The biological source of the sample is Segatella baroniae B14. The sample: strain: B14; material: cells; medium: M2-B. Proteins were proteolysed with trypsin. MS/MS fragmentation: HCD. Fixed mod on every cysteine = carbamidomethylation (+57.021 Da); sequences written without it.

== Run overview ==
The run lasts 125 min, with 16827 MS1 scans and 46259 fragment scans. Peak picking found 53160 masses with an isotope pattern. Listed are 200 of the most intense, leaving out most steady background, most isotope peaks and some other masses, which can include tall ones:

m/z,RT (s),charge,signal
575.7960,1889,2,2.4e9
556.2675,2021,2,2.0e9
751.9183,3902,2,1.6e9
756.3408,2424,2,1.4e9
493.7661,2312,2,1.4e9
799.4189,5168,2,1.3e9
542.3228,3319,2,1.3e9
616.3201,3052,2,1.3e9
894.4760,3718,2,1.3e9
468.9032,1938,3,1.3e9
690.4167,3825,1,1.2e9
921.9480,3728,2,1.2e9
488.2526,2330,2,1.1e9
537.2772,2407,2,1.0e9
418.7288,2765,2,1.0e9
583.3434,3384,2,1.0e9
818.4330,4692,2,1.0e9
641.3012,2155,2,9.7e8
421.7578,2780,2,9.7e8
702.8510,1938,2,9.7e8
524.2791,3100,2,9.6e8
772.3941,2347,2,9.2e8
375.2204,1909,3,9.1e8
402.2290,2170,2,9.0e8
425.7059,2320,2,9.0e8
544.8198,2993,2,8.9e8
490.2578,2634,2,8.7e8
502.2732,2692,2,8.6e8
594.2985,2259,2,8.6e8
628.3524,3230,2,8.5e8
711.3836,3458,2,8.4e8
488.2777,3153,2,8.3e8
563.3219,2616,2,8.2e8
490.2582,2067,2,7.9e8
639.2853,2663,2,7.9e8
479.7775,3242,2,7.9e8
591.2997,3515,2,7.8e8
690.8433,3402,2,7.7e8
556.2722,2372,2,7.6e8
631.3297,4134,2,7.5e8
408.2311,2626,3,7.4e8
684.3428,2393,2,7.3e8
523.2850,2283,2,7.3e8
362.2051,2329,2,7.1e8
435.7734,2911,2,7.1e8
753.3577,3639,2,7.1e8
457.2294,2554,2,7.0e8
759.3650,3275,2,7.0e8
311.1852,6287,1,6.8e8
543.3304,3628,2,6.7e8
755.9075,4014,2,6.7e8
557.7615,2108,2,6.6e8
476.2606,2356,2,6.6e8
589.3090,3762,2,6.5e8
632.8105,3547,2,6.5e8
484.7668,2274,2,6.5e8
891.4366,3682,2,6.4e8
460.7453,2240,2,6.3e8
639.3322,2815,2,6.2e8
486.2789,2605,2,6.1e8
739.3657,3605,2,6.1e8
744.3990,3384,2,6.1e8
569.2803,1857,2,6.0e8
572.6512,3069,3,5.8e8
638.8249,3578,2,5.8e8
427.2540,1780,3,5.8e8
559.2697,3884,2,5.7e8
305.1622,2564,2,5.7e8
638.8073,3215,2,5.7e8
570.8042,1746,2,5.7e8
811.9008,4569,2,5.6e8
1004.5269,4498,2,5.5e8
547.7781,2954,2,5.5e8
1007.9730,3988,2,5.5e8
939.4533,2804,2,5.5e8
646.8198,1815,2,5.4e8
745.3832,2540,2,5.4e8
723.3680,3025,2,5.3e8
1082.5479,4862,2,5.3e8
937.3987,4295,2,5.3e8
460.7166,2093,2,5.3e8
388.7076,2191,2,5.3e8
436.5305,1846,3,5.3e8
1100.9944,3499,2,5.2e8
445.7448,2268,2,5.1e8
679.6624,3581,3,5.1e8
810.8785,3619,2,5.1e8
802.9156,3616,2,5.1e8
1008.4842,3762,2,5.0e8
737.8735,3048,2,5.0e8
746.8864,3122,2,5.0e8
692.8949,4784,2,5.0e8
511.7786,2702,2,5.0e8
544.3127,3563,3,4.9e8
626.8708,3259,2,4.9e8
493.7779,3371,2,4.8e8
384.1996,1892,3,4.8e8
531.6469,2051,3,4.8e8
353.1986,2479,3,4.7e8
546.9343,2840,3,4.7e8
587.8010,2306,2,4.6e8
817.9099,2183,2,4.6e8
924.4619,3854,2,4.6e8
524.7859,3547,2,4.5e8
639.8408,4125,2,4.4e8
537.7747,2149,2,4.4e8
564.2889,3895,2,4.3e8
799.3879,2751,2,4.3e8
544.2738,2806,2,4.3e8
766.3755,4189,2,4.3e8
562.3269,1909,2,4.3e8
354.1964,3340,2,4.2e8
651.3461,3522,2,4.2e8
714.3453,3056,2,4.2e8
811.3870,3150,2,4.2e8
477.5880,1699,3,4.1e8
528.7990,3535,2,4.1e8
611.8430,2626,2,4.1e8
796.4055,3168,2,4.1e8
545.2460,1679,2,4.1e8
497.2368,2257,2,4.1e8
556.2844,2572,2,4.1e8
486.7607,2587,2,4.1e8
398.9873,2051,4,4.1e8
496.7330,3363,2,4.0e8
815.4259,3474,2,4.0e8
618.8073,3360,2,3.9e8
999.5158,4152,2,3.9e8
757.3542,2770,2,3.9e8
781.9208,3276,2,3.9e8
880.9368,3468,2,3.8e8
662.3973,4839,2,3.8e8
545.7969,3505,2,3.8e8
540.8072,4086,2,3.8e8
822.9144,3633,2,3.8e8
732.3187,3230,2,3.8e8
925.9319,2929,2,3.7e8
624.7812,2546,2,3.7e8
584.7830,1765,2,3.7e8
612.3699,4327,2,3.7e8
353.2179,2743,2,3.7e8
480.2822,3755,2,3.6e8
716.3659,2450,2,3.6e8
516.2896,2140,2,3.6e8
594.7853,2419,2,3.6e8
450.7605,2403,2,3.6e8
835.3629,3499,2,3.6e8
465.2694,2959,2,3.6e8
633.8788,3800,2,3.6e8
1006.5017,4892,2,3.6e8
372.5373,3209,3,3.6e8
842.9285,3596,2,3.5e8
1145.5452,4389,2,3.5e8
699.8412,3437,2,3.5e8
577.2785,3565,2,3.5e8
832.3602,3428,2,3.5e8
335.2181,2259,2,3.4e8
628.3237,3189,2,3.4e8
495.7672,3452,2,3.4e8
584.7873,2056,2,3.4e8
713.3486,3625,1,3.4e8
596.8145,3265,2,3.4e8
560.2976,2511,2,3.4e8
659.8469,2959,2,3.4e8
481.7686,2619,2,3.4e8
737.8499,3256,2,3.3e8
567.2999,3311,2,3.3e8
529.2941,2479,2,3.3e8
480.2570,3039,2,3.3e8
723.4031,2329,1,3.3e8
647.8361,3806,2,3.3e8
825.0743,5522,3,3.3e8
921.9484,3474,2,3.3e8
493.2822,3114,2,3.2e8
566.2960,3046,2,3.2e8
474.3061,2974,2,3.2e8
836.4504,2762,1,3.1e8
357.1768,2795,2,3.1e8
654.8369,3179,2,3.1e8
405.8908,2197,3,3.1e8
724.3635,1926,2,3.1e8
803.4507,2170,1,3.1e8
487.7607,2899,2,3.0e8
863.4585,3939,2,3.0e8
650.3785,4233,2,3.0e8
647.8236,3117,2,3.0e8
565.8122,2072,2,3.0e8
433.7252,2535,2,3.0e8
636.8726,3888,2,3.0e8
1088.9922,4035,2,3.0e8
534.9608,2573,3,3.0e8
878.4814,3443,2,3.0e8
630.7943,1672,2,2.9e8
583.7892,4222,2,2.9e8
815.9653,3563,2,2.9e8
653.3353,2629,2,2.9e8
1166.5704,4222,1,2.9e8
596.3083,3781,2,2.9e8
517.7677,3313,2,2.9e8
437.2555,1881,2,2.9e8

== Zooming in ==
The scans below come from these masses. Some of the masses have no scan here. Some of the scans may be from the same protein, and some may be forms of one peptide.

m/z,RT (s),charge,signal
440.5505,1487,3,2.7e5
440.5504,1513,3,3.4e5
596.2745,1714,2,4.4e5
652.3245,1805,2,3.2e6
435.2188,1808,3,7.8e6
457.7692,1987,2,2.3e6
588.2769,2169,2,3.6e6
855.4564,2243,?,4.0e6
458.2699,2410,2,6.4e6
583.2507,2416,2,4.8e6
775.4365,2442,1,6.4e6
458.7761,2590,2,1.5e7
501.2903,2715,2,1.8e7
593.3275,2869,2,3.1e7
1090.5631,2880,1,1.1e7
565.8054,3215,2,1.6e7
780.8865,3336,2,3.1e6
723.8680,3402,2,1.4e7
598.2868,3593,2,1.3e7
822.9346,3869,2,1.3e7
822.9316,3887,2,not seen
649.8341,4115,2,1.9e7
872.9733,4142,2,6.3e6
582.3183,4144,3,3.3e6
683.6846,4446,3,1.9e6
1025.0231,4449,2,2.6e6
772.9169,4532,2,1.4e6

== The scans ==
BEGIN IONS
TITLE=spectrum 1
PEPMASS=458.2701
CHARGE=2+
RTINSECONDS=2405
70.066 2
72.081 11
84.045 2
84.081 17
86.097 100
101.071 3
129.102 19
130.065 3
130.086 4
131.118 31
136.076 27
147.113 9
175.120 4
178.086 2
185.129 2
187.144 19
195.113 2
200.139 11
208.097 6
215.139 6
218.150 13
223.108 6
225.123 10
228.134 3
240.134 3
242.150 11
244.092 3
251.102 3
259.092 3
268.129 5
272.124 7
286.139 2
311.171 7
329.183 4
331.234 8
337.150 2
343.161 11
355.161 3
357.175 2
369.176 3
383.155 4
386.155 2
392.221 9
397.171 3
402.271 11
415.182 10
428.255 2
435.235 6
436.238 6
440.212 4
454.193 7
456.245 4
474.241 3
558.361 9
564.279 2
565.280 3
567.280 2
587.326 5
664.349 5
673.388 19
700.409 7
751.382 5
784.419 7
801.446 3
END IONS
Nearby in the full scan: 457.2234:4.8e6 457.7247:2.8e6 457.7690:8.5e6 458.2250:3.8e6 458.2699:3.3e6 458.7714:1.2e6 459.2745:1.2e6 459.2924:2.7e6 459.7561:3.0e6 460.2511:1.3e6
Proposed sequence: LQDGVALAK picked at isotope +1
Confidence: high
Fragment matches: 86.097 L/I immonium; 129.102 y(1)-H2O; 673.388 y(7); 84.081 K-NH3 immonium; 218.150 y(2); 72.081 V immonium; 402.271 y(4); 200.139 y(2)-H2O; 343.161 int DGVA; 242.150 b(2); 225.123 b(2)-NH3; 147.113 y(1); 392.221 y(8)-H2O++; 558.361 y(6); 331.234 y(3); 272.124 int DGV; 784.419 y(8)-NH3; 130.086 y(1)-NH3; 329.183 a(3); 101.071 Q immonium; 244.092 int QD; 228.134 int GVA; 801.446 y(8); 397.171 b(4)-NH3; 84.045 Q-NH3 immonium; 357.175 b(3); 185.129 int AL; 567.280 b(6)-NH3

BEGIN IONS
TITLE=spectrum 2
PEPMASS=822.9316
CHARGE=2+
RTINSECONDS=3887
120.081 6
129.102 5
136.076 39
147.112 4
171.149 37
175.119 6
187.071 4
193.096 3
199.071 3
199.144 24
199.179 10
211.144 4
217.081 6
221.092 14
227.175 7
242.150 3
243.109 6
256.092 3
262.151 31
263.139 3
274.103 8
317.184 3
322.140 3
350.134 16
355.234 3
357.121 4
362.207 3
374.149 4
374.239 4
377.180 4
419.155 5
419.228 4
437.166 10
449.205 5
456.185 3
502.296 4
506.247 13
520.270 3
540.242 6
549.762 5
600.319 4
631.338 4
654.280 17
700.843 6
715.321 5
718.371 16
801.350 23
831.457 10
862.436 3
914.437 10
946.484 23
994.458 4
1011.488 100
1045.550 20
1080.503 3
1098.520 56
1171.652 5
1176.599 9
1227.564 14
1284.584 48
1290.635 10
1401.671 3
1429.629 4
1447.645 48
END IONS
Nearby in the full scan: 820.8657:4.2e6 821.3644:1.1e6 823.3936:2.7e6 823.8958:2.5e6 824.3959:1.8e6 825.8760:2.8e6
Proposed sequence: LLQNMVDISEQNIK
Confidence: high
Fragment matches: 946.484 y(8); 1045.550 y(9); 718.371 y(6); 199.179 a(2); 1290.635 y(11); 831.457 y(7); 1176.599 y(10); 227.175 b(2); 700.843 y(12)-H2O++; 129.102 y(1)-H2O; 147.112 y(1); 600.319 b(5); 631.338 y(5); 374.239 y(3); 502.296 y(4); 355.234 b(3); 1401.671 y(12)-NH3
Likely interfering peptide: VVYGESPLFNYDSR (2+), giving 175.119 y(1); 199.144 b(2); 262.151 y(2); 362.207 b(3); 377.180 y(3); 419.228 b(4); 540.242 y(4); 654.280 y(5); 801.350 y(6); 914.437 y(7); 1011.488 y(8); 1098.520 y(9); 1227.564 y(10); 1284.584 y(11); 1447.645 y(12)

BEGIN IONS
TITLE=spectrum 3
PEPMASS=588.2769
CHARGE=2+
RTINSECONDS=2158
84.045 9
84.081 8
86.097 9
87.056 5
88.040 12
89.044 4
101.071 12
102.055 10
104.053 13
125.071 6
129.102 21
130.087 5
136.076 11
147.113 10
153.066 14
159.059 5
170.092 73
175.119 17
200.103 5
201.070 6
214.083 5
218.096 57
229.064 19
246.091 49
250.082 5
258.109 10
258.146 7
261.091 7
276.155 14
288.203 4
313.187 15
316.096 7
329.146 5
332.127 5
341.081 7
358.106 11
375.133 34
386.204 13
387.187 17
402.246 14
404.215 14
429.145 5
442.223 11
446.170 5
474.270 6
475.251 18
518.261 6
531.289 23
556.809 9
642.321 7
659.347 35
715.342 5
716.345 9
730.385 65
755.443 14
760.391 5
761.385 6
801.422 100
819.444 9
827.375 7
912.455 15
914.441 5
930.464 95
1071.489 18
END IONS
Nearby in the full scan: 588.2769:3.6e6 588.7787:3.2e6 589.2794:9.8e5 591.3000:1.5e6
Proposed sequence: NMEAAQENLR
Confidence: high
Fragment matches: 801.422 y(7); 930.464 y(8); 730.385 y(6); 218.096 a(2); 246.091 b(2); 659.347 y(5); 375.133 b(3); 531.289 y(4); 229.064 b(2)-NH3; 175.119 y(1); 912.455 y(8)-H2O; 402.246 y(3); 104.053 M immonium; 101.071 Q immonium; 358.106 b(3)-NH3; 102.055 E immonium; 258.109 int QE; 86.097 L/I immonium; 84.045 E-H2O immonium; 642.321 y(5)-NH3; 261.091 int ME; 446.170 b(4); 87.056 a(1); 429.145 b(4)-NH3; 329.146 int AQE; 200.103 int AQ; 332.127 int MEA; 288.203 y(2)

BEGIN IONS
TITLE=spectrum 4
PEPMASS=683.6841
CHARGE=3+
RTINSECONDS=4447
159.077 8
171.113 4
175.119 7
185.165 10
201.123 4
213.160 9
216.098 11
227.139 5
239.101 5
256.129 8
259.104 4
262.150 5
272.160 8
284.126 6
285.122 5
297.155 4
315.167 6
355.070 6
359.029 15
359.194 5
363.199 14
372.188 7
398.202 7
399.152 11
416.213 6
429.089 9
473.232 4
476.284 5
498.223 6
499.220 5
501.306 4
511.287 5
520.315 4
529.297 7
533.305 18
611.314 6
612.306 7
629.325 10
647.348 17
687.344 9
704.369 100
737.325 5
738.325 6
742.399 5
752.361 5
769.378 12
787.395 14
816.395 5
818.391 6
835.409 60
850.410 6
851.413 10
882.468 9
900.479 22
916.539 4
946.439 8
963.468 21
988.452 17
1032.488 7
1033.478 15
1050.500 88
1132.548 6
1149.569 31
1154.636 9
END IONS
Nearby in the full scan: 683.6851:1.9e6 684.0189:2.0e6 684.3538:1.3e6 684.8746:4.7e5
Proposed sequence: SALSGLGSNIVSQMGNGLTSR
Confidence: high
Fragment matches: 704.369 y(7); 1050.500 y(10); 835.409 y(8); 1149.569 y(11); 900.479 b(10); 963.468 y(9); 533.305 y(5); 647.348 y(6); 1033.478 y(10)-NH3; 787.395 b(9); 363.199 y(3); 769.378 b(9)-H2O; 216.098 int SQ; 185.165 int IV-CO; 687.344 y(7)-NH3; 882.468 b(10)-H2O; 213.160 int IV; 159.077 b(2); 946.439 y(9)-NH3; 272.160 b(3); 1032.488 y(10)-H2O; 529.297 b(6); 398.202 b(5)-H2O; 372.188 int LGSN; 175.119 y(1); 1132.548 y(11)-NH3; 315.167 int SNI; 416.213 b(5); 476.284 y(4); 262.150 y(2); 511.287 b(6)-H2O; 752.361 y(15)-NH3++; 359.194 b(4); 201.123 int LS; 297.155 int SNI-H2O; 473.232 y(9)-H2O++; 171.113 int GL; 501.306 a(6); 259.104 int GSN

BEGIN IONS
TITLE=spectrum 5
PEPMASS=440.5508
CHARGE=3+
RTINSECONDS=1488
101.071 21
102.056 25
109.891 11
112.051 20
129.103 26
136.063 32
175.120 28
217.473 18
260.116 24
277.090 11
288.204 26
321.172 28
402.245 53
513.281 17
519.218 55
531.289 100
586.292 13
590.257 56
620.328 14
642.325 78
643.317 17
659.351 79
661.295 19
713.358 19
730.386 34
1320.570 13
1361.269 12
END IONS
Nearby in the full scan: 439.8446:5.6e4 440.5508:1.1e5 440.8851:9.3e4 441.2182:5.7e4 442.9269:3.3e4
Relative to scan 3, this peptide measures about 144.09 Da heavier. Shared peaks include scan 3's y(1), y(2), y(3), y(4), y(5) and y(6). Moved by the same mass: that scan's b(3) to 519.218 (b(4) here), b(4) to 590.257 (b(5) here).
Proposed sequence: KNM(+15.99)EAAQENLR
Confidence: high
Fragment matches: 531.289 y(4); 659.351 y(5); 642.325 y(5)-NH3; 590.257 b(5); 519.218 b(4); 402.245 y(3); 730.386 y(6); 321.172 y(5)-H2O++; 175.120 y(1); 288.204 y(2); 102.056 E immonium; 260.116 b(4)++; 101.071 Q immonium; 661.295 b(6); 713.358 y(6)-NH3; 513.281 y(4)-H2O

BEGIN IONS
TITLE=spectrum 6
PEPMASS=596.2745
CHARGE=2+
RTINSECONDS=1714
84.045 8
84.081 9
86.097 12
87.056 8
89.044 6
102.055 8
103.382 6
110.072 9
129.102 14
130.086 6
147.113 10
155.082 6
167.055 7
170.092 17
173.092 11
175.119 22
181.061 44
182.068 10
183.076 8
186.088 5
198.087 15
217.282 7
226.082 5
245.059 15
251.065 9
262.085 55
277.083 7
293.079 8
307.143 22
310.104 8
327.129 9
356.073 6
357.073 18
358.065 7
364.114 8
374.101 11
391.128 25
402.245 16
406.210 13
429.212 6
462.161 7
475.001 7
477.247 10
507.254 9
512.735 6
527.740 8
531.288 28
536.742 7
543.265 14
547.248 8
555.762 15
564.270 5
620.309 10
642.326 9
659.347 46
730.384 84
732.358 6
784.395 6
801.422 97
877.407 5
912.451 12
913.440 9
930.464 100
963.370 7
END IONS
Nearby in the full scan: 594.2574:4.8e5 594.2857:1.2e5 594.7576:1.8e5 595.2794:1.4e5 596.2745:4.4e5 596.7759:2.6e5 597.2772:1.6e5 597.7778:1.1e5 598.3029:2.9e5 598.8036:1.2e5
Against scan 3, this peptide measures about 16.00 Da heavier. Shared peaks include scan 3's y(1), y(3), y(4), y(5), y(6), y(7) and y(8). Shifted by that mass: scan 3's b(2) to 262.085, b(3) to 391.128, b(4) to 462.161.
Proposed sequence: NM(+15.99)EAAQENLR
Confidence: high
Fragment matches: 930.464 y(8); 801.422 y(7); 730.384 y(6); 262.085 b(2); 659.347 y(5); 531.288 y(4); 391.128 b(3); 175.119 y(1); 402.245 y(3); 198.087 b(2)-CH4SO; 245.059 b(2)-NH3; 912.451 y(8)-H2O; 86.097 L/I immonium; 374.101 b(3)-NH3; 327.129 b(3)-CH4SO; 642.326 y(5)-NH3; 913.440 y(8)-NH3; 84.045 E-H2O immonium; 102.055 E immonium; 87.056 a(1); 462.161 b(4); 277.083 int M(+15.99)E; 784.395 y(7)-NH3

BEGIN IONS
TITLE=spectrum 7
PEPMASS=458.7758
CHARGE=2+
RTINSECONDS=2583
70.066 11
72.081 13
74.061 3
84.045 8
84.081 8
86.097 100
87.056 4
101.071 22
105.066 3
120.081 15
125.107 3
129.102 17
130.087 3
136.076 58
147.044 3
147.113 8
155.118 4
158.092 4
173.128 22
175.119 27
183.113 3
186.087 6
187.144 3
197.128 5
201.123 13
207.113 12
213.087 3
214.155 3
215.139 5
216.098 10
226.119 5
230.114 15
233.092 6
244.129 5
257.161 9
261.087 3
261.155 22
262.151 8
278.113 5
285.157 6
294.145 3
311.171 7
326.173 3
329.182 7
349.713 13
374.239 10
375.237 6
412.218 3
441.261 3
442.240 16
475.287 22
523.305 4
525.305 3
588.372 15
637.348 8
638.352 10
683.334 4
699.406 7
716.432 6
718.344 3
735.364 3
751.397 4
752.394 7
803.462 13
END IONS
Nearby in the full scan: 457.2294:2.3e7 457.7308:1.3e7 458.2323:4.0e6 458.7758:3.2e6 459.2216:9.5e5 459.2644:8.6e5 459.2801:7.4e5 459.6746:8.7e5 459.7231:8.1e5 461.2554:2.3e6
Proposed sequence: LSQITLNK
Confidence: high
Fragment matches: 86.097 L/I immonium; 173.128 a(2); 101.071 Q immonium; 475.287 y(4); 261.155 y(2); 129.102 y(1)-H2O; 588.372 y(5); 349.713 y(6)-H2O++; 201.123 b(2); 803.462 y(7); 374.239 y(3); 216.098 int SQ; 84.045 Q-NH3 immonium; 147.113 y(1); 84.081 K-NH3 immonium; 699.406 y(6)-NH3; 311.171 b(3)-H2O; 329.182 b(3); 716.432 y(6); 244.129 y(2)-NH3; 197.128 int IT-H2O; 215.139 int IT; 87.056 N immonium; 183.113 b(2)-H2O; 74.061 T immonium; 130.087 y(1)-NH3; 525.305 b(5)-H2O; 187.144 int IT-CO

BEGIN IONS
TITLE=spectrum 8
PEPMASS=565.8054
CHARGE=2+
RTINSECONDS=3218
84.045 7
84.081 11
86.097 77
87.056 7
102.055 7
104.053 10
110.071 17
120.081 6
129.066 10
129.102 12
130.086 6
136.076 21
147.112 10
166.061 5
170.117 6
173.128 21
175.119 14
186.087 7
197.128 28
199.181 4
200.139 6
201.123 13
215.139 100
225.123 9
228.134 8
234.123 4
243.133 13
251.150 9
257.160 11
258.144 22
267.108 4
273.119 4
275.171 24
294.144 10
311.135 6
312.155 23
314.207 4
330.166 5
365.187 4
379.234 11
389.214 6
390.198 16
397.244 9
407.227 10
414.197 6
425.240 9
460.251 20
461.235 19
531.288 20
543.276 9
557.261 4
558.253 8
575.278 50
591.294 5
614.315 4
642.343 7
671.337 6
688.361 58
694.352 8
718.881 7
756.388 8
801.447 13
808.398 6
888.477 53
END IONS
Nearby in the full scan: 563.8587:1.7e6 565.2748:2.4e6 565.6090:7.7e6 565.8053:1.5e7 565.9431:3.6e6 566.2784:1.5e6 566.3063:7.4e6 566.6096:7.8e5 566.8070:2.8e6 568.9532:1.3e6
Proposed sequence: EISLLNADQK
Confidence: high
Fragment matches: 215.139 a(2); 86.097 L/I immonium; 688.361 y(6); 888.477 y(8); 575.278 y(5); 275.171 y(2); 312.155 b(3)-H2O; 258.144 y(2)-NH3; 173.128 int IS-CO; 461.235 y(4); 390.198 y(3); 243.133 b(2); 801.447 y(7); 201.123 int IS; 129.102 y(1)-H2O; 84.081 K-NH3 immonium; 257.160 y(2)-H2O; 147.112 y(1); 225.123 b(2)-H2O; 425.240 b(4)-H2O; 558.253 y(5)-NH3; 228.134 int LN; 102.055 a(1); 186.087 int NA; 84.045 E-H2O immonium; 87.056 N immonium; 200.139 int LN-CO; 671.337 y(6)-NH3; 130.086 y(1)-NH3; 414.197 int LNAD; 330.166 b(3); 314.207 int ISL
Likely interfering peptide: KGEDIVNMNYAAVDR (3+), giving 175.119 y(1); 389.214 y(3); 460.251 y(4); 531.288 y(5); 543.276 b(5); 642.343 b(6); 694.352 y(6); 756.388 b(7); 808.398 y(7)

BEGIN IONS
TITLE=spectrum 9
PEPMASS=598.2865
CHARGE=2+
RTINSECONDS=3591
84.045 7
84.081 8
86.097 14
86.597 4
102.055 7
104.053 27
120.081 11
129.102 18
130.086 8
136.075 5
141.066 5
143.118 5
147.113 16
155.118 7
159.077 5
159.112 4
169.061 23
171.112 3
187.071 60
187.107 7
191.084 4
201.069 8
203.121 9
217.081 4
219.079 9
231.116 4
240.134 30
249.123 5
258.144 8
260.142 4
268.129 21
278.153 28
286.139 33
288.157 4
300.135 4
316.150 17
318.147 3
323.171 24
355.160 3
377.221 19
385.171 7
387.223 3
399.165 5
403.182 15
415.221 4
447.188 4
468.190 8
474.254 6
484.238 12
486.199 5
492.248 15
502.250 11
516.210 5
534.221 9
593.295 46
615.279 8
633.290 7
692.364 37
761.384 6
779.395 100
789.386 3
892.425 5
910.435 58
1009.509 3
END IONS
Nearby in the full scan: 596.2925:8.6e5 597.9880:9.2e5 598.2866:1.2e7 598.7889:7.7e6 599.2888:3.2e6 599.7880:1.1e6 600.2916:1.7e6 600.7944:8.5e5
Proposed sequence: EGVMSVTDVMK
Confidence: high
Fragment matches: 779.395 y(7); 187.071 b(2); 910.435 y(8); 593.295 y(5); 692.364 y(6); 286.139 b(3); 278.153 y(2); 104.053 M immonium; 169.061 b(2)-H2O; 268.129 b(3)-H2O; 377.221 y(3); 129.102 y(1)-H2O; 316.150 int VTD; 147.113 y(1); 492.248 y(4); 403.182 int SVTD; 219.079 int MS; 203.121 int VM-CO; 201.069 int MS-H2O; 84.081 K-NH3 immonium; 258.144 a(3); 130.086 y(1)-NH3; 84.045 E-H2O immonium; 102.055 a(1); 187.107 int SV; 761.384 y(7)-H2O; 486.199 b(5)-H2O; 892.425 y(8)-H2O; 399.165 b(4)-H2O; 159.077 a(2); 231.116 int VM; 300.135 int VMS-H2O; 191.084 int MS-CO; 415.221 int VTDV; 217.081 int TD; 288.157 int SVT; 260.142 y(2)-H2O; 447.188 int TDVM; 159.112 int SV-CO; 318.147 int VMS; 1009.509 y(9)

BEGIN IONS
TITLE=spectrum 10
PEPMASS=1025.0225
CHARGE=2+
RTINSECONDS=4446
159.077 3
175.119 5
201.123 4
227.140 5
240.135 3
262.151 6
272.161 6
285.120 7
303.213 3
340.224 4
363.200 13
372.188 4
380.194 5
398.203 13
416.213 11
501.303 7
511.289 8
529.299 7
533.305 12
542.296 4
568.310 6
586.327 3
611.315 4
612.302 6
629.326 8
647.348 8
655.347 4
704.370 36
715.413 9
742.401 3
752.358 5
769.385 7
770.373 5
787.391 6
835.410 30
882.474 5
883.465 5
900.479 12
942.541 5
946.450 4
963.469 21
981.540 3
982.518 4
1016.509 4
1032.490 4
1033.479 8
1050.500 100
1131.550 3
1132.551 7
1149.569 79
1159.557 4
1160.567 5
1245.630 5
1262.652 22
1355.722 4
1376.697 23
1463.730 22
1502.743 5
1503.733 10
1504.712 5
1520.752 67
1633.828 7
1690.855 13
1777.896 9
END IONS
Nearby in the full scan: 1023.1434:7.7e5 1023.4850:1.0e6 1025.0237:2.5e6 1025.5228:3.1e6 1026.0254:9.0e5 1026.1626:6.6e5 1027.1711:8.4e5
Same neutral mass as scan 4, in a different charge state and at about the same time. Shared peaks include scan 4's y(3), y(5), y(6), y(7), y(8), y(9), y(10) and y(11).
Proposed sequence: SALSGLGSNIVSQMGNGLTSR
Confidence: high
Fragment matches: 1050.500 y(10); 1149.569 y(11); 1520.752 y(15); 704.370 y(7); 835.410 y(8); 1376.697 y(13); 1262.652 y(12); 1463.730 y(14); 963.469 y(9); 1690.855 y(17); 363.200 y(3); 398.203 b(5)-H2O; 533.305 y(5); 900.479 b(10); 416.213 b(5); 1503.733 y(15)-NH3; 1777.896 y(18); 511.289 b(6)-H2O; 1033.479 y(10)-NH3; 647.348 y(6); 529.299 b(6); 1132.551 y(11)-NH3; 1633.828 y(16); 769.385 b(9)-H2O; 501.303 a(6); 262.151 y(2); 272.161 b(3); 568.310 b(7)-H2O; 787.391 b(9); 175.119 y(1); 770.373 b(9)-NH3; 882.474 b(10)-H2O; 752.358 y(15)-NH3++; 1245.630 y(12)-NH3; 1502.743 y(15)-H2O; 946.450 y(9)-NH3; 1032.490 y(10)-H2O; 372.188 int LGSN; 655.347 b(8)-H2O; 201.123 int LS; 982.518 b(11)-NH3; 1016.509 precursor-NH3++; 159.077 b(2); 981.540 b(11)-H2O; 1131.550 y(11)-H2O

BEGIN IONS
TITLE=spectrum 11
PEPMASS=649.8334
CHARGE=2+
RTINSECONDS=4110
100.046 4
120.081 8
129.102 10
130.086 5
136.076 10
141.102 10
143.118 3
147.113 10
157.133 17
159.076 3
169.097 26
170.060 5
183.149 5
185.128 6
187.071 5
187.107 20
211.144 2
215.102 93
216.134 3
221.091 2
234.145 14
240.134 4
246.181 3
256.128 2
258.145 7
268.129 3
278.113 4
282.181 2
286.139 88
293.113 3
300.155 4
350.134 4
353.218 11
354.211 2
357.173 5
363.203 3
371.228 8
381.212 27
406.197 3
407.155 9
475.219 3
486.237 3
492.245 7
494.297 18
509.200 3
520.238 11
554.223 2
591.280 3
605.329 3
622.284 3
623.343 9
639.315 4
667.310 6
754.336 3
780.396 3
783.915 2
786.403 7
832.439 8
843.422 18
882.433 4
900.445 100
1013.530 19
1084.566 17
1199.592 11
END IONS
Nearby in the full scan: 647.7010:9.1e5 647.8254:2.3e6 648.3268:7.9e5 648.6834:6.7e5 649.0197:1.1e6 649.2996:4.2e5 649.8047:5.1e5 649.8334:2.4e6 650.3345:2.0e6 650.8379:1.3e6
Proposed sequence: VDALGGYELFSK
Confidence: high
Fragment matches: 900.445 y(8); 215.102 b(2); 286.139 b(3); 381.212 y(3); 187.107 a(2); 1013.530 y(9); 843.422 y(7); 494.297 y(4); 157.133 int AL-CO; 1084.566 y(10); 234.145 y(2); 1199.592 y(11); 136.076 Y immonium; 147.113 y(1); 129.102 y(1)-H2O; 623.343 y(5); 407.155 int GGYE; 120.081 F immonium; 786.403 y(6); 258.145 a(3); 185.128 int AL; 187.071 int DA; 130.086 y(1)-NH3; 350.134 int GYE; 300.155 int DAL; 882.433 y(8)-H2O; 278.113 int GGY; 363.203 y(3)-H2O; 268.129 b(3)-H2O; 293.113 int YE; 605.329 y(5)-H2O; 406.197 int YEL; 216.134 y(2)-H2O; 159.076 int DA-CO; 221.091 int GY

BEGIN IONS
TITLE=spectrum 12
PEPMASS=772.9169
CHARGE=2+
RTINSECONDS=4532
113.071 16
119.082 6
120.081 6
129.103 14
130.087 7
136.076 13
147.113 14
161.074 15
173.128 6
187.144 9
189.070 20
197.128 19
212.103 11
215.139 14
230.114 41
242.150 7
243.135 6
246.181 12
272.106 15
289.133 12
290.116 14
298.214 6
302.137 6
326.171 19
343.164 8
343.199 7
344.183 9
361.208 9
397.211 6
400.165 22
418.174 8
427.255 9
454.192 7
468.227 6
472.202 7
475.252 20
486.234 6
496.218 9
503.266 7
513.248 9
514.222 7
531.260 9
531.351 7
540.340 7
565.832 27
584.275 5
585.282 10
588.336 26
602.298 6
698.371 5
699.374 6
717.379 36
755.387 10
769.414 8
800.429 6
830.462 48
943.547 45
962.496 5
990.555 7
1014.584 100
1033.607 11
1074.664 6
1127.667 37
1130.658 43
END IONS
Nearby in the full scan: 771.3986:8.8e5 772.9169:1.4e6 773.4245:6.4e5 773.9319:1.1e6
Proposed sequence: GMTQIALLELNDVK
Confidence: high
Fragment matches: 1014.584 y(9); 830.462 y(7); 943.547 y(8); 230.114 int TQ; 1127.667 y(10); 717.379 y(6); 588.336 y(5); 400.165 b(4)-H2O; 475.252 y(4); 189.070 b(2); 272.106 b(3)-H2O; 161.074 a(2); 290.116 b(3); 147.113 y(1); 215.139 int LE-CO; 129.103 y(1)-H2O; 246.181 y(2); 212.103 int TQ-H2O; 513.248 b(5)-H2O; 531.260 b(5); 427.255 int ALLE; 344.183 y(3)-NH3; 361.208 y(3); 418.174 b(4); 343.164 int LND; 130.087 y(1)-NH3; 343.199 y(3)-H2O; 242.150 int QI; 472.202 int ELND; 503.266 a(5); 298.214 int IAL; 699.374 y(6)-H2O; 243.135 int LE; 602.298 b(6)

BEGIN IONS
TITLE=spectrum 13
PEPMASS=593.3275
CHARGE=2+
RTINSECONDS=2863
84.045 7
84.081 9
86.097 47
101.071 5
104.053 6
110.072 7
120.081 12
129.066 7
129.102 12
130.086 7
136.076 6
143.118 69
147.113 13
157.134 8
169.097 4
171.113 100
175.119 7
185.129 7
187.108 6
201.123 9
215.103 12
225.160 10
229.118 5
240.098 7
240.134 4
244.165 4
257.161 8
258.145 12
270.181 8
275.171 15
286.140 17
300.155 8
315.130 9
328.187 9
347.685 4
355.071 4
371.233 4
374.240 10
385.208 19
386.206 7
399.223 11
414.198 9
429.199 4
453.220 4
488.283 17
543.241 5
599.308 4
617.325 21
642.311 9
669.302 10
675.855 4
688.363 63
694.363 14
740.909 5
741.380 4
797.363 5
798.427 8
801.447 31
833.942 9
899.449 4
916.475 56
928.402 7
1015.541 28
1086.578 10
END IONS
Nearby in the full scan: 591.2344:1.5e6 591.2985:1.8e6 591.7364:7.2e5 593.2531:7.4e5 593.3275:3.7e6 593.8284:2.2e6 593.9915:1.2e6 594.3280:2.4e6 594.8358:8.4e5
Proposed sequence: VAVDIAENVQK
Confidence: high
Fragment matches: 171.113 b(2); 143.118 a(2); 688.363 y(6); 916.475 y(8); 86.097 L/I immonium; 801.447 y(7); 1015.541 y(9); 617.325 y(5); 385.208 b(4); 286.140 int AVD; 488.283 y(4); 275.171 y(2); 147.113 y(1); 258.145 y(2)-NH3; 129.102 y(1)-H2O; 215.103 int VD; 399.223 int AVDI; 1086.578 y(10); 374.240 y(3); 201.123 int DI-CO; 84.081 K-NH3 immonium; 328.187 int VDI; 315.130 int AEN; 414.198 int AENV; 300.155 int DIA; 270.181 b(3); 157.134 int IA-CO; 257.161 y(2)-H2O; 130.086 y(1)-NH3; 185.129 int IA; 84.045 E-H2O immonium; 187.108 int VD-CO; 101.071 Q immonium; 229.118 int DI; 429.199 int DIAE; 899.449 y(8)-NH3

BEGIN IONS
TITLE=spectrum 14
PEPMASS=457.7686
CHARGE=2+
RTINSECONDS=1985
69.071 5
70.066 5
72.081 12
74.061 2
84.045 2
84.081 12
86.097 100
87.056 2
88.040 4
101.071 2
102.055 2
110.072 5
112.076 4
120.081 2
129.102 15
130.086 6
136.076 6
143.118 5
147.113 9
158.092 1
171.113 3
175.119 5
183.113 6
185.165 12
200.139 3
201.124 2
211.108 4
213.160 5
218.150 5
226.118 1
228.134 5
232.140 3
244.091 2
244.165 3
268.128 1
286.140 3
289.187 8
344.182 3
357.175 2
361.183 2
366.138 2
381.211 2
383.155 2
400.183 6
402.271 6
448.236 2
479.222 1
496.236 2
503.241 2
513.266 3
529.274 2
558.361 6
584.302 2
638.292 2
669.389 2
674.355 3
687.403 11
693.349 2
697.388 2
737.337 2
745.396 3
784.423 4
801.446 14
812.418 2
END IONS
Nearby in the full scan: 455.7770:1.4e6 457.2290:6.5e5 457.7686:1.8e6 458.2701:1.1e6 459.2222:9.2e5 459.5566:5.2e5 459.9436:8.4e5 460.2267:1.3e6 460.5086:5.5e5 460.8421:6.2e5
Proposed sequence: LQDGVALAK
Confidence: medium
Not ruled out: LNNELLAK (very low)
Fragment matches for the first candidate: 86.097 L/I immonium; 129.102 y(1)-H2O; 801.446 y(8); 72.081 V immonium; 84.081 K-NH3 immonium; 147.113 y(1); 402.271 y(4); 130.086 y(1)-NH3; 558.361 y(6); 400.183 int QDGV; 143.118 int VA-CO; 228.134 int GVA; 218.150 y(2); 784.423 y(8)-NH3; 88.040 D immonium; 171.113 int VA; 513.266 b(5); 200.139 y(2)-H2O; 584.302 b(6); 84.045 Q-NH3 immonium; 201.124 y(2)-NH3; 357.175 b(3); 101.071 Q immonium; 697.388 b(7); 244.091 int QD; 496.236 b(5)-NH3; 669.389 a(7)

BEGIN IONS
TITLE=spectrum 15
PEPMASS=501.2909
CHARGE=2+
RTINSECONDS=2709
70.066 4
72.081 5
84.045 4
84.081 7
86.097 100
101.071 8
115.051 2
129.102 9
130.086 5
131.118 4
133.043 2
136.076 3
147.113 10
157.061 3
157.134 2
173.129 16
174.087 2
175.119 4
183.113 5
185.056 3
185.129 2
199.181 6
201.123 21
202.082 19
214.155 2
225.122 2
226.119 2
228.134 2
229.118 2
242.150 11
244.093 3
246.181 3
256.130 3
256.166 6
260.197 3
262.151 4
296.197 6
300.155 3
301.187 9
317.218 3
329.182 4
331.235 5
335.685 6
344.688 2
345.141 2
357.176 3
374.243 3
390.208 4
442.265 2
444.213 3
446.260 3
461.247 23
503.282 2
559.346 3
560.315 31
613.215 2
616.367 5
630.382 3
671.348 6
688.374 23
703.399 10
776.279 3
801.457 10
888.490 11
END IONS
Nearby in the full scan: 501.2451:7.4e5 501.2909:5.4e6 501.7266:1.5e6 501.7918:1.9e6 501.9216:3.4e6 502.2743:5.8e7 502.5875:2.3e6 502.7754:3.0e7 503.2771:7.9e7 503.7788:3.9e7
Proposed sequence: ISLQVAQSR
Confidence: high
Fragment matches: 86.097 L/I immonium; 560.315 y(5); 688.374 y(6); 461.247 y(4); 201.123 b(2); 173.129 a(2); 888.490 y(8); 242.150 int LQ; 801.457 y(7); 101.071 Q immonium; 335.685 y(6)-H2O++; 296.197 b(3)-H2O; 671.348 y(6)-NH3; 183.113 b(2)-H2O; 72.081 V immonium; 329.182 int SLQ; 390.208 y(3); 84.045 Q-NH3 immonium; 175.119 y(1); 262.151 y(2); 228.134 int QV; 344.688 y(6)++; 442.265 b(4); 214.155 int LQ-CO
Likely interfering peptide: SNVSLENIK (2+), giving 147.113 y(1); 202.082 b(2); 260.197 y(2); 374.243 y(3); 503.282 y(4); 616.367 y(5); 703.399 y(6)

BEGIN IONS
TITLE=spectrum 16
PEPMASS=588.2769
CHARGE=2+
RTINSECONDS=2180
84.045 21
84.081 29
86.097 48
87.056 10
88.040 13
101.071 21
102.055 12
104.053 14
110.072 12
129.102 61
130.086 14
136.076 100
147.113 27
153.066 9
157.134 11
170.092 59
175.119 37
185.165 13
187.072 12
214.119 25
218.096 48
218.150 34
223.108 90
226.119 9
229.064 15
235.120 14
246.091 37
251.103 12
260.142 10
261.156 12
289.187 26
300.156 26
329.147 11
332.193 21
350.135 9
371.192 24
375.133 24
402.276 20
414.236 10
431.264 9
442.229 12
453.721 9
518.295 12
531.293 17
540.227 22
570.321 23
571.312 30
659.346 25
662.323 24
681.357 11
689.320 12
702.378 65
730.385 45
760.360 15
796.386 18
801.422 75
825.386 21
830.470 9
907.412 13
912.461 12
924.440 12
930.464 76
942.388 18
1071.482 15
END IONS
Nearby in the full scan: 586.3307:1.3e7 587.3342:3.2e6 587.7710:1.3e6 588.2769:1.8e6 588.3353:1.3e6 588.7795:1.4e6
Same precursor as scan 3 and at about the same time. Shared peaks include that scan's b(2), b(3), y(1), y(4), y(5), y(6), y(7) and y(8).
Proposed sequence: NMEAAQENLR
Confidence: high
Fragment matches: 930.464 y(8); 801.422 y(7); 218.096 a(2); 86.097 L/I immonium; 730.385 y(6); 246.091 b(2); 175.119 y(1); 659.346 y(5); 375.133 b(3); 84.045 E-H2O immonium; 101.071 Q immonium; 531.293 y(4); 229.064 b(2)-NH3; 104.053 M immonium; 912.461 y(8)-H2O; 102.055 E immonium; 329.147 int AQE; 87.056 a(1)

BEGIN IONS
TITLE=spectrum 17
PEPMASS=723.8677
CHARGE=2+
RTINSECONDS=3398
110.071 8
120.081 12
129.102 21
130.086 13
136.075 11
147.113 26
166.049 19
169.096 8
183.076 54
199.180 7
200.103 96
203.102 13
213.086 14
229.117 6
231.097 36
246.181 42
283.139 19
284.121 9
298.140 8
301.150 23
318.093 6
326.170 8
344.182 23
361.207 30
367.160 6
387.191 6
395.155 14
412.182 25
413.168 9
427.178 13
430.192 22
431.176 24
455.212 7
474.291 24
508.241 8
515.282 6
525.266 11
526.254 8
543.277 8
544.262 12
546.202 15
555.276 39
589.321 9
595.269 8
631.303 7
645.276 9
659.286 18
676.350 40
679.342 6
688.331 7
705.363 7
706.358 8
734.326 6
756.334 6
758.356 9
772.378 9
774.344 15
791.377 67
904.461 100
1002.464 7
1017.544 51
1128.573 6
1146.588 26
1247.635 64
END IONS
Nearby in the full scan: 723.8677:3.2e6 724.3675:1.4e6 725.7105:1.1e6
Proposed sequence: AQTEILDSDIDVK
Confidence: high
Fragment matches: 904.461 y(8); 200.103 b(2); 791.377 y(7); 1247.635 y(11); 183.076 b(2)-NH3; 1017.544 y(9); 246.181 y(2); 676.350 y(6); 231.097 int TE; 361.207 y(3); 147.113 y(1); 1146.588 y(10); 412.182 b(4)-H2O; 474.291 y(4); 431.176 int LDSD; 344.182 y(3)-NH3; 301.150 b(3); 430.192 b(4); 129.102 y(1)-H2O; 283.139 b(3)-H2O; 774.344 y(7)-NH3; 213.086 int TE-H2O; 130.086 y(1)-NH3; 203.102 int TE-CO; 525.266 b(5)-H2O; 413.168 b(4)-NH3; 589.321 y(5); 284.121 b(3)-NH3; 543.277 b(5); 526.254 b(5)-NH3; 229.117 int LD; 318.093 int DSD; 1128.573 y(10)-H2O; 387.191 y(7)-H2O++; 515.282 a(5); 679.342 y(12)-H2O++

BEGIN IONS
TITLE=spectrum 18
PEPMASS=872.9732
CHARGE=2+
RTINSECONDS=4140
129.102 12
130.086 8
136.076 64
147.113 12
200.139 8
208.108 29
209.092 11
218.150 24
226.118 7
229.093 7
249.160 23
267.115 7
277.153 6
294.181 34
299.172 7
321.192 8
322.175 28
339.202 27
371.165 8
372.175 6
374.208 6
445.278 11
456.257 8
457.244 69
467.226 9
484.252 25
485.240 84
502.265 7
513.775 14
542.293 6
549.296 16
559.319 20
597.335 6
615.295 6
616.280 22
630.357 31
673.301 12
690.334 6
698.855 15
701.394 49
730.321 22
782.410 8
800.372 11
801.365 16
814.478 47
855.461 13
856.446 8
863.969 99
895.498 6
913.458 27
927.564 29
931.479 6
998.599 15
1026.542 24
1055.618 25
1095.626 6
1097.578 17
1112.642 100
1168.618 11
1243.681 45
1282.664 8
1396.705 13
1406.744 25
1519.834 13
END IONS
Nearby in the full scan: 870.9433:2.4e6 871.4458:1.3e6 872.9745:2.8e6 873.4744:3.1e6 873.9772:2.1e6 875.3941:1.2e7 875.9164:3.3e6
Proposed sequence: QPIYMGGAIIAANNIAK
Confidence: high
Fragment matches: 1112.642 y(12); 863.969 precursor-H2O++; 485.240 b(4)-NH3; 136.076 Y immonium; 701.394 y(7); 814.478 y(8); 1243.681 y(13); 630.357 y(6); 927.564 y(9); 208.108 b(2)-H2O; 322.175 b(3)-NH3; 913.458 b(9)-H2O; 339.202 b(3); 484.252 b(4)-H2O; 1406.744 y(14); 1055.618 y(11); 1026.542 b(10)-H2O; 218.150 y(2); 249.160 int IY-CO; 730.321 b(7)-NH3; 616.280 b(5)-NH3; 559.319 y(5); 1097.578 b(11)-H2O; 801.365 b(8)-NH3; 998.599 y(10); 1519.834 y(15); 1396.705 b(14)-H2O; 129.102 y(1)-H2O; 673.301 b(6)-NH3; 147.113 y(1); 445.278 y(4); 209.092 b(2)-NH3; 1168.618 b(12)-H2O; 800.372 b(8)-H2O; 1282.664 b(13)-H2O; 200.139 y(2)-H2O; 321.192 b(3)-H2O; 130.086 y(1)-NH3; 371.165 int AANN; 226.118 b(2); 229.093 int NN; 299.172 int NIA; 502.265 b(4); 374.208 int PIY; 615.295 b(5)-H2O; 690.334 b(6); 542.293 y(5)-NH3; 277.153 int IY; 931.479 b(9)

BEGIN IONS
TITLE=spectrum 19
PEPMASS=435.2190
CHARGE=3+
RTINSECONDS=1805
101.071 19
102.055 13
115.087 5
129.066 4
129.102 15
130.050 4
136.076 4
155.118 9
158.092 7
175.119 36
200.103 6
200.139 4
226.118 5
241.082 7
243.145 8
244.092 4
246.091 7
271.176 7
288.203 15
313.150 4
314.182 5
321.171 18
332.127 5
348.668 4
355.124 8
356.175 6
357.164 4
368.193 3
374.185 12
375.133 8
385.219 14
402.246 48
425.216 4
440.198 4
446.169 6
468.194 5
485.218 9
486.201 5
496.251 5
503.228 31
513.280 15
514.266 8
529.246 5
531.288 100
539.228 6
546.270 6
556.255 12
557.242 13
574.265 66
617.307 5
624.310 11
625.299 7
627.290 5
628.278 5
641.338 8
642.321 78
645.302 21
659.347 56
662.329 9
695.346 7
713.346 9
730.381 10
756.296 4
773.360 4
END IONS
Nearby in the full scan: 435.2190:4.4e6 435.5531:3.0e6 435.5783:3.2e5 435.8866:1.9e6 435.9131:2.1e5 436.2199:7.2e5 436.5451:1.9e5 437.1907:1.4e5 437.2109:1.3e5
Against scan 5, this peptide measures about 16.00 Da lighter. The peaks in common include scan 5's y(1), y(2), y(3), y(4), y(5) and y(6). Moved by the same mass: scan 5's b(4) to 503.228, b(5) to 574.265, b(6) to 645.302.
Proposed sequence: KNMEAAQENLR
Confidence: high
Fragment matches: 531.288 y(4); 642.321 y(5)-NH3; 574.265 b(5); 659.347 y(5); 402.246 y(3); 175.119 y(1); 503.228 b(4); 645.302 b(6); 101.071 Q immonium; 321.171 y(5)-H2O++; 513.280 y(4)-H2O; 288.203 y(2); 385.219 y(3)-NH3; 102.055 E immonium; 557.242 b(5)-NH3; 556.255 b(5)-H2O; 374.185 b(3); 730.381 y(6); 485.218 b(4)-H2O; 243.145 b(2); 641.338 y(5)-H2O; 514.266 y(4)-NH3; 375.133 int NME; 246.091 int NM; 271.176 y(2)-NH3; 158.092 y(1)-NH3; 446.169 int NMEA; 546.270 a(5); 356.175 b(3)-H2O; 200.103 int AQ; 628.278 b(6)-NH3; 486.201 b(4)-NH3; 332.127 int MEA; 617.307 a(6); 627.290 b(6)-H2O; 226.118 b(2)-NH3; 244.092 int EN; 773.360 b(7)

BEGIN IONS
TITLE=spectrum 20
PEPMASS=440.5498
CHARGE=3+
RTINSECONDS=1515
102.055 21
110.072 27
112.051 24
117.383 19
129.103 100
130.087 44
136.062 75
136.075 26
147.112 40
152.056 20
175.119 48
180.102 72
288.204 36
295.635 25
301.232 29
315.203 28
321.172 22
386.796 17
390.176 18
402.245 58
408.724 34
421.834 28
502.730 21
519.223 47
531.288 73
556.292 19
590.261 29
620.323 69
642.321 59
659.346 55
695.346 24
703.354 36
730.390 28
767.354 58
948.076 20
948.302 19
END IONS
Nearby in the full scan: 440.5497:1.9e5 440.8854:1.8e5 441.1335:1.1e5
The same precursor as scan 5 and at about the same time. The peaks in common include scan 5's b(4), b(5), y(1), y(2), y(3), y(4), y(5) and y(6).
Proposed sequence: KNM(+15.99)EAAQENLR
Confidence: high
Fragment matches: 531.288 y(4); 642.321 y(5)-NH3; 402.245 y(3); 659.346 y(5); 175.119 y(1); 519.223 b(4); 288.204 y(2); 590.261 b(5); 730.390 y(6); 295.635 b(5)++; 321.172 y(5)-H2O++; 102.055 E immonium; 390.176 b(3)

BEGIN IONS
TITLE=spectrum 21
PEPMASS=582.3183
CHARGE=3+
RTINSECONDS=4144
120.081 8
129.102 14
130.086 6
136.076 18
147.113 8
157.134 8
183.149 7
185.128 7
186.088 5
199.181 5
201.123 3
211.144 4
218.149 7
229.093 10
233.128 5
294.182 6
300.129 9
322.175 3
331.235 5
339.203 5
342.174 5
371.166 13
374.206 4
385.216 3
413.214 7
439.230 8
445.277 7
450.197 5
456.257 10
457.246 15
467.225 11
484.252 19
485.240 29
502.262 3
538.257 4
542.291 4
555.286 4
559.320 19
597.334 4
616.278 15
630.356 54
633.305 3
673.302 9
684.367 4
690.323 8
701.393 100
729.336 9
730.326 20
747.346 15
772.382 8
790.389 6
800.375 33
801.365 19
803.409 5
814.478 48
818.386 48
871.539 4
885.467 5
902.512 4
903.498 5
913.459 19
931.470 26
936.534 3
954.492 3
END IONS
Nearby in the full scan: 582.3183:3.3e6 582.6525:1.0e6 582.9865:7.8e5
Same neutral mass as scan 18, in a different charge state and at about the same time. Recurring here: that scan's b(9), y(1), y(2), y(4), y(5), y(6), y(7) and y(8).
Proposed sequence: QPIYMGGAIIAANNIAK
Confidence: high
Fragment matches: 701.393 y(7); 630.356 y(6); 818.386 b(8); 814.478 y(8); 800.375 b(8)-H2O; 485.240 b(4)-NH3; 931.470 b(9); 730.326 b(7)-NH3; 801.365 b(8)-NH3; 913.459 b(9)-H2O; 484.252 b(4)-H2O; 559.320 y(5); 136.076 Y immonium; 747.346 b(7); 616.278 b(5)-NH3; 129.102 y(1)-H2O; 371.166 int AANN; 229.093 int NN; 300.129 int ANN; 673.302 b(6)-NH3; 729.336 b(7)-H2O; 147.113 y(1); 157.134 int AI-CO; 690.323 b(6); 218.149 y(2); 413.214 int ANNI; 445.277 y(4); 183.149 int PI-CO; 185.128 int AI; 790.389 a(8); 130.086 y(1)-NH3; 339.203 b(3); 331.235 y(3); 186.088 int AN; 342.174 int NNI; 684.367 y(7)-NH3; 542.291 y(5)-NH3; 211.144 int PI; 374.206 int PIY; 502.262 b(4); 633.305 b(5); 322.175 b(3)-NH3; 201.123 y(2)-NH3

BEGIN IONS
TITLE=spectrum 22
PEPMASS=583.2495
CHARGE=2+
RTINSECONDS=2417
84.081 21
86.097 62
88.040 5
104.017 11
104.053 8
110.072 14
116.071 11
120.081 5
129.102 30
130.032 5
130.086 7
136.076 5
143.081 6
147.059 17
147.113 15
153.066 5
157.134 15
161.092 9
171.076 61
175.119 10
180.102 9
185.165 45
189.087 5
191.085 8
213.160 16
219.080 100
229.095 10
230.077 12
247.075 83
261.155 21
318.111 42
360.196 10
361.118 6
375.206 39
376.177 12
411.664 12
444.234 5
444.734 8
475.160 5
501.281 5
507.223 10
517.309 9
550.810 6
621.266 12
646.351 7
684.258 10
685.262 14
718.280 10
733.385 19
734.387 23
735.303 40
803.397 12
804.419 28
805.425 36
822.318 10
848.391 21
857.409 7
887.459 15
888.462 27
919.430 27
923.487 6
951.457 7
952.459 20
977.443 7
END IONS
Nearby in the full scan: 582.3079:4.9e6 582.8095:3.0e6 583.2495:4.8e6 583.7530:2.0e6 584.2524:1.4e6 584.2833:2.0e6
Proposed sequence: DMAINNMDNK
Confidence: high
Fragment matches: 219.080 a(2); 247.075 b(2); 86.097 L/I immonium; 318.111 b(3); 735.303 y(6); 129.102 y(1)-H2O; 919.430 y(8); 261.155 y(2); 848.391 y(7); 84.081 K-NH3 immonium; 147.113 y(1); 621.266 y(5); 230.077 int DN; 229.095 int NN; 718.280 y(6)-NH3; 507.223 y(4); 104.053 M immonium; 130.086 y(1)-NH3; 361.118 int NMD; 475.160 int NNMD; 88.040 a(1)
Likely interfering peptide: VIM(+15.99)ASETAGIR (2+), giving 175.119 y(1); 213.160 b(2); 360.196 b(3); 517.309 y(5); 646.351 y(6); 733.385 y(7); 804.419 y(8); 951.457 y(9)

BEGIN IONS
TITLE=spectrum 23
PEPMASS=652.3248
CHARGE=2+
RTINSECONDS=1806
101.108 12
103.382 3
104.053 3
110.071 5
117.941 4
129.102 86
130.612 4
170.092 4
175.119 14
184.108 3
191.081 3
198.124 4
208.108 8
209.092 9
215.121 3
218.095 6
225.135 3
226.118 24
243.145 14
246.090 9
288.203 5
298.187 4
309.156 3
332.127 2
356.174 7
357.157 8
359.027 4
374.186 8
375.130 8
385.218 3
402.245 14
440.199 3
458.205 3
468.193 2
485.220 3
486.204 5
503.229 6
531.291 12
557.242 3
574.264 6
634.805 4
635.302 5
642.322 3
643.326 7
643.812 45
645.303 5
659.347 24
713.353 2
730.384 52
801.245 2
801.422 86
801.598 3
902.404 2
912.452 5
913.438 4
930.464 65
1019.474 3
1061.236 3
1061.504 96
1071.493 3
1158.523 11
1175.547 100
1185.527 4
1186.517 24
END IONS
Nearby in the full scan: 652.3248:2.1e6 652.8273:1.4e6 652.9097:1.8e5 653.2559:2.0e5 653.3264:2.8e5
Same neutral mass as scan 19, at another charge and at about the same time. Recurring here: scan 19's b(5), b(6), y(1), y(2), y(3), y(4), y(5) and y(6).
Proposed sequence: KNMEAAQENLR
Confidence: high
Fragment matches: 1175.547 y(10); 1061.504 y(9); 801.422 y(7); 930.464 y(8); 730.384 y(6); 643.812 precursor-NH3++; 659.347 y(5); 226.118 b(2)-NH3; 243.145 b(2); 402.245 y(3); 175.119 y(1); 531.291 y(4); 101.108 a(1); 1158.523 y(10)-NH3; 246.090 int NM; 374.186 b(3); 357.157 b(3)-NH3; 375.130 int NME; 643.326 precursor-H2O++; 356.174 b(3)-H2O; 503.229 b(4); 218.095 int NM-CO; 574.264 b(5); 912.452 y(8)-H2O; 486.204 b(4)-NH3; 645.303 b(6); 288.203 y(2); 913.438 y(8)-NH3; 642.322 y(5)-NH3; 485.220 b(4)-H2O; 557.242 b(5)-NH3; 385.218 y(3)-NH3; 225.135 b(2)-H2O; 104.053 M immonium; 713.353 y(6)-NH3; 332.127 int MEA; 902.404 b(8)

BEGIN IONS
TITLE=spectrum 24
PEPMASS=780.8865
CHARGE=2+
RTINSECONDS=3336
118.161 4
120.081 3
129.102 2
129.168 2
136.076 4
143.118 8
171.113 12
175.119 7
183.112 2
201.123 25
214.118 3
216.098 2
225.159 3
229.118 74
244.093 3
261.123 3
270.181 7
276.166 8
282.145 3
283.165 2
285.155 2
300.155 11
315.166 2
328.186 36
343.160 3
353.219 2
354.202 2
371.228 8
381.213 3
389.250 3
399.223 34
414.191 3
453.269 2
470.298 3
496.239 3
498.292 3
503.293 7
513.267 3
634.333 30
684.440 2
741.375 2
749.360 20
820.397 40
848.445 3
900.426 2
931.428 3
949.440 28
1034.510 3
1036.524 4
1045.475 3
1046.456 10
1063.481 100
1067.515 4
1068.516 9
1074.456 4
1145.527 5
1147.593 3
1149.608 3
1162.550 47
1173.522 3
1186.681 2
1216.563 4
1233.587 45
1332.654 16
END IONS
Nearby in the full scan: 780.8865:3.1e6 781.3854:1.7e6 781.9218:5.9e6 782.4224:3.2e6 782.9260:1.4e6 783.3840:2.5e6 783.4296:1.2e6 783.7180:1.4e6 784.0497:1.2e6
Proposed sequence: VEVAVNEADMNITR
Confidence: high
Fragment matches: 1063.481 y(9); 229.118 b(2); 1162.550 y(10); 1233.587 y(11); 820.397 y(7); 328.186 b(3); 399.223 b(4); 634.333 y(5); 949.440 y(8); 201.123 a(2); 749.360 y(6); 1332.654 y(12); 171.113 int VA; 300.155 int EVA; 1046.456 y(9)-NH3; 276.166 y(2); 371.228 a(4); 143.118 int VA-CO; 175.119 y(1); 503.293 y(4); 270.181 int VAV; 1145.527 y(10)-NH3; 1216.563 y(11)-NH3; 498.292 b(5); 244.093 int NE; 389.250 y(3); 931.428 y(8)-H2O; 1045.475 y(9)-H2O; 381.213 b(4)-H2O; 282.145 int EVA-H2O; 343.160 int VNE; 470.298 a(5); 214.118 int VN; 216.098 int NE-CO; 285.155 int AVN; 741.375 b(7)

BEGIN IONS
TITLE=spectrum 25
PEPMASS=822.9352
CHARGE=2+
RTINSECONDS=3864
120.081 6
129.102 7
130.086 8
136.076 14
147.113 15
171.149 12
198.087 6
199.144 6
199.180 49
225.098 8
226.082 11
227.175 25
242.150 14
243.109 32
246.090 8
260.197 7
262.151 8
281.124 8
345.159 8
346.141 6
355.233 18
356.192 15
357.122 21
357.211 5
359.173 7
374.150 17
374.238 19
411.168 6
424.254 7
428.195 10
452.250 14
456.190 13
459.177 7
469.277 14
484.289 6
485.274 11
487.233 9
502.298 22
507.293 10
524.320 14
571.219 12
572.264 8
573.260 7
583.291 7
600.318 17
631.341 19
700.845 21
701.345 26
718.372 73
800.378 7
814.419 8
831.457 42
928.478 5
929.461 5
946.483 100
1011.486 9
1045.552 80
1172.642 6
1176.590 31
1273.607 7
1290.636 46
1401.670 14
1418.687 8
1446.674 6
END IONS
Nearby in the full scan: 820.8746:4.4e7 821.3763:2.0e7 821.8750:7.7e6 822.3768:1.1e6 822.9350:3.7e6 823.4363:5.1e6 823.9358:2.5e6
Same precursor as scan 2 and at about the same time. Recurring here: scan 2's y(4), y(5), y(6), y(7), y(8), y(9), y(10) and y(11).
Proposed sequence: LLQNMVDISEQNIK
Confidence: high
Fragment matches: 946.483 y(8); 1045.552 y(9); 718.372 y(6); 199.180 a(2); 1290.636 y(11); 831.457 y(7); 243.109 int QN; 1176.590 y(10); 701.345 y(6)-NH3; 227.175 b(2); 502.298 y(4); 700.845 y(12)-H2O++; 374.238 y(3); 631.341 y(5); 355.233 b(3); 600.318 b(5); 374.150 int QNM; 356.192 int LQN; 147.113 y(1); 452.250 b(4)-NH3; 1401.670 y(12)-NH3; 469.277 b(4); 242.150 int LQ; 485.274 y(4)-NH3; 487.233 int LQNM; 814.419 b(7); 1418.687 y(12); 246.090 int NM; 130.086 y(1)-NH3; 345.159 int NMV; 583.291 b(5)-NH3; 1273.607 y(11)-NH3; 260.197 y(2); 129.102 y(1)-H2O; 346.141 int MVD; 484.289 y(4)-H2O; 929.461 y(8)-NH3; 928.478 y(8)-H2O; 357.211 y(3)-NH3

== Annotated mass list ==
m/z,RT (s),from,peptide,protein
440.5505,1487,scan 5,KNM(+15.99)EAAQENLR,Putative outer membrane efflux protein (D8DWK0)
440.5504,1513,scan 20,KNM(+15.99)EAAQENLR,Putative outer membrane efflux protein (D8DWK0)
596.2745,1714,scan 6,NM(+15.99)EAAQENLR,Putative outer membrane efflux protein (D8DWK0)
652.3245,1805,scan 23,KNMEAAQENLR,Putative outer membrane efflux protein (D8DWK0)
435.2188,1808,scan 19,KNMEAAQENLR,Putative outer membrane efflux protein (D8DWK0)
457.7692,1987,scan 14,LQDGVALAK (uncertain),"Putative outer membrane efflux protein (D8DWK0), if the peptide is right"
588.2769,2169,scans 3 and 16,NMEAAQENLR,Putative outer membrane efflux protein (D8DWK0)
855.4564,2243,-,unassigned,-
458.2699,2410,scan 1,LQDGVALAK picked at isotope +1,Putative outer membrane efflux protein (D8DWK0)
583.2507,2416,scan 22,DMAINNMDNK,Putative outer membrane efflux protein (D8DWK0)
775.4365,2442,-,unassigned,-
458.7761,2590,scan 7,LSQITLNK,Putative outer membrane efflux protein (D8DWK0)
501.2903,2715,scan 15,ISLQVAQSR,Putative outer membrane efflux protein (D8DWK0)
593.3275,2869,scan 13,VAVDIAENVQK,Putative outer membrane efflux protein (D8DWK0)
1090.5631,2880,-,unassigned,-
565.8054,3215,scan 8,EISLLNADQK,Putative outer membrane efflux protein (D8DWK0)
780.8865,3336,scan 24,VEVAVNEADMNITR,Putative outer membrane efflux protein (D8DWK0)
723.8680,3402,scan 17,AQTEILDSDIDVK,Putative outer membrane efflux protein (D8DWK0)
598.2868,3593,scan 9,EGVMSVTDVMK,Putative outer membrane efflux protein (D8DWK0)
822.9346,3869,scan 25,LLQNMVDISEQNIK,Putative outer membrane efflux protein (D8DWK0)
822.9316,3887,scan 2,LLQNMVDISEQNIK,Putative outer membrane efflux protein (D8DWK0)
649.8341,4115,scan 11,VDALGGYELFSK,Putative outer membrane efflux protein (D8DWK0)
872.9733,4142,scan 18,QPIYMGGAIIAANNIAK,Putative outer membrane efflux protein (D8DWK0)
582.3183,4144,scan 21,QPIYMGGAIIAANNIAK,Putative outer membrane efflux protein (D8DWK0)
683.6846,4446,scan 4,SALSGLGSNIVSQMGNGLTSR,Putative outer membrane efflux protein (D8DWK0)
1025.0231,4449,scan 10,SALSGLGSNIVSQMGNGLTSR,Putative outer membrane efflux protein (D8DWK0)
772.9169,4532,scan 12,GMTQIALLELNDVK,Putative outer membrane efflux protein (D8DWK0)

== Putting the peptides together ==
- Scans 1, 2, 3, 4, 5, 6, 7, 8, 9, 10, 11, 12, 13, 15, 16, 17, 18, 19, 20, 21, 22, 23, 24 and 25: 16 peptides of Putative outer membrane efflux protein (PBR_2034, D8DWK0, Segatella baroniae). These scans cover residues 44-54, 64-106, 170-186, 190-199, 255-277, 325-338, 398-411, 414-422, 437-447, 455-465 and 473-493 of its 499 residues. Scan 14 may belong here too.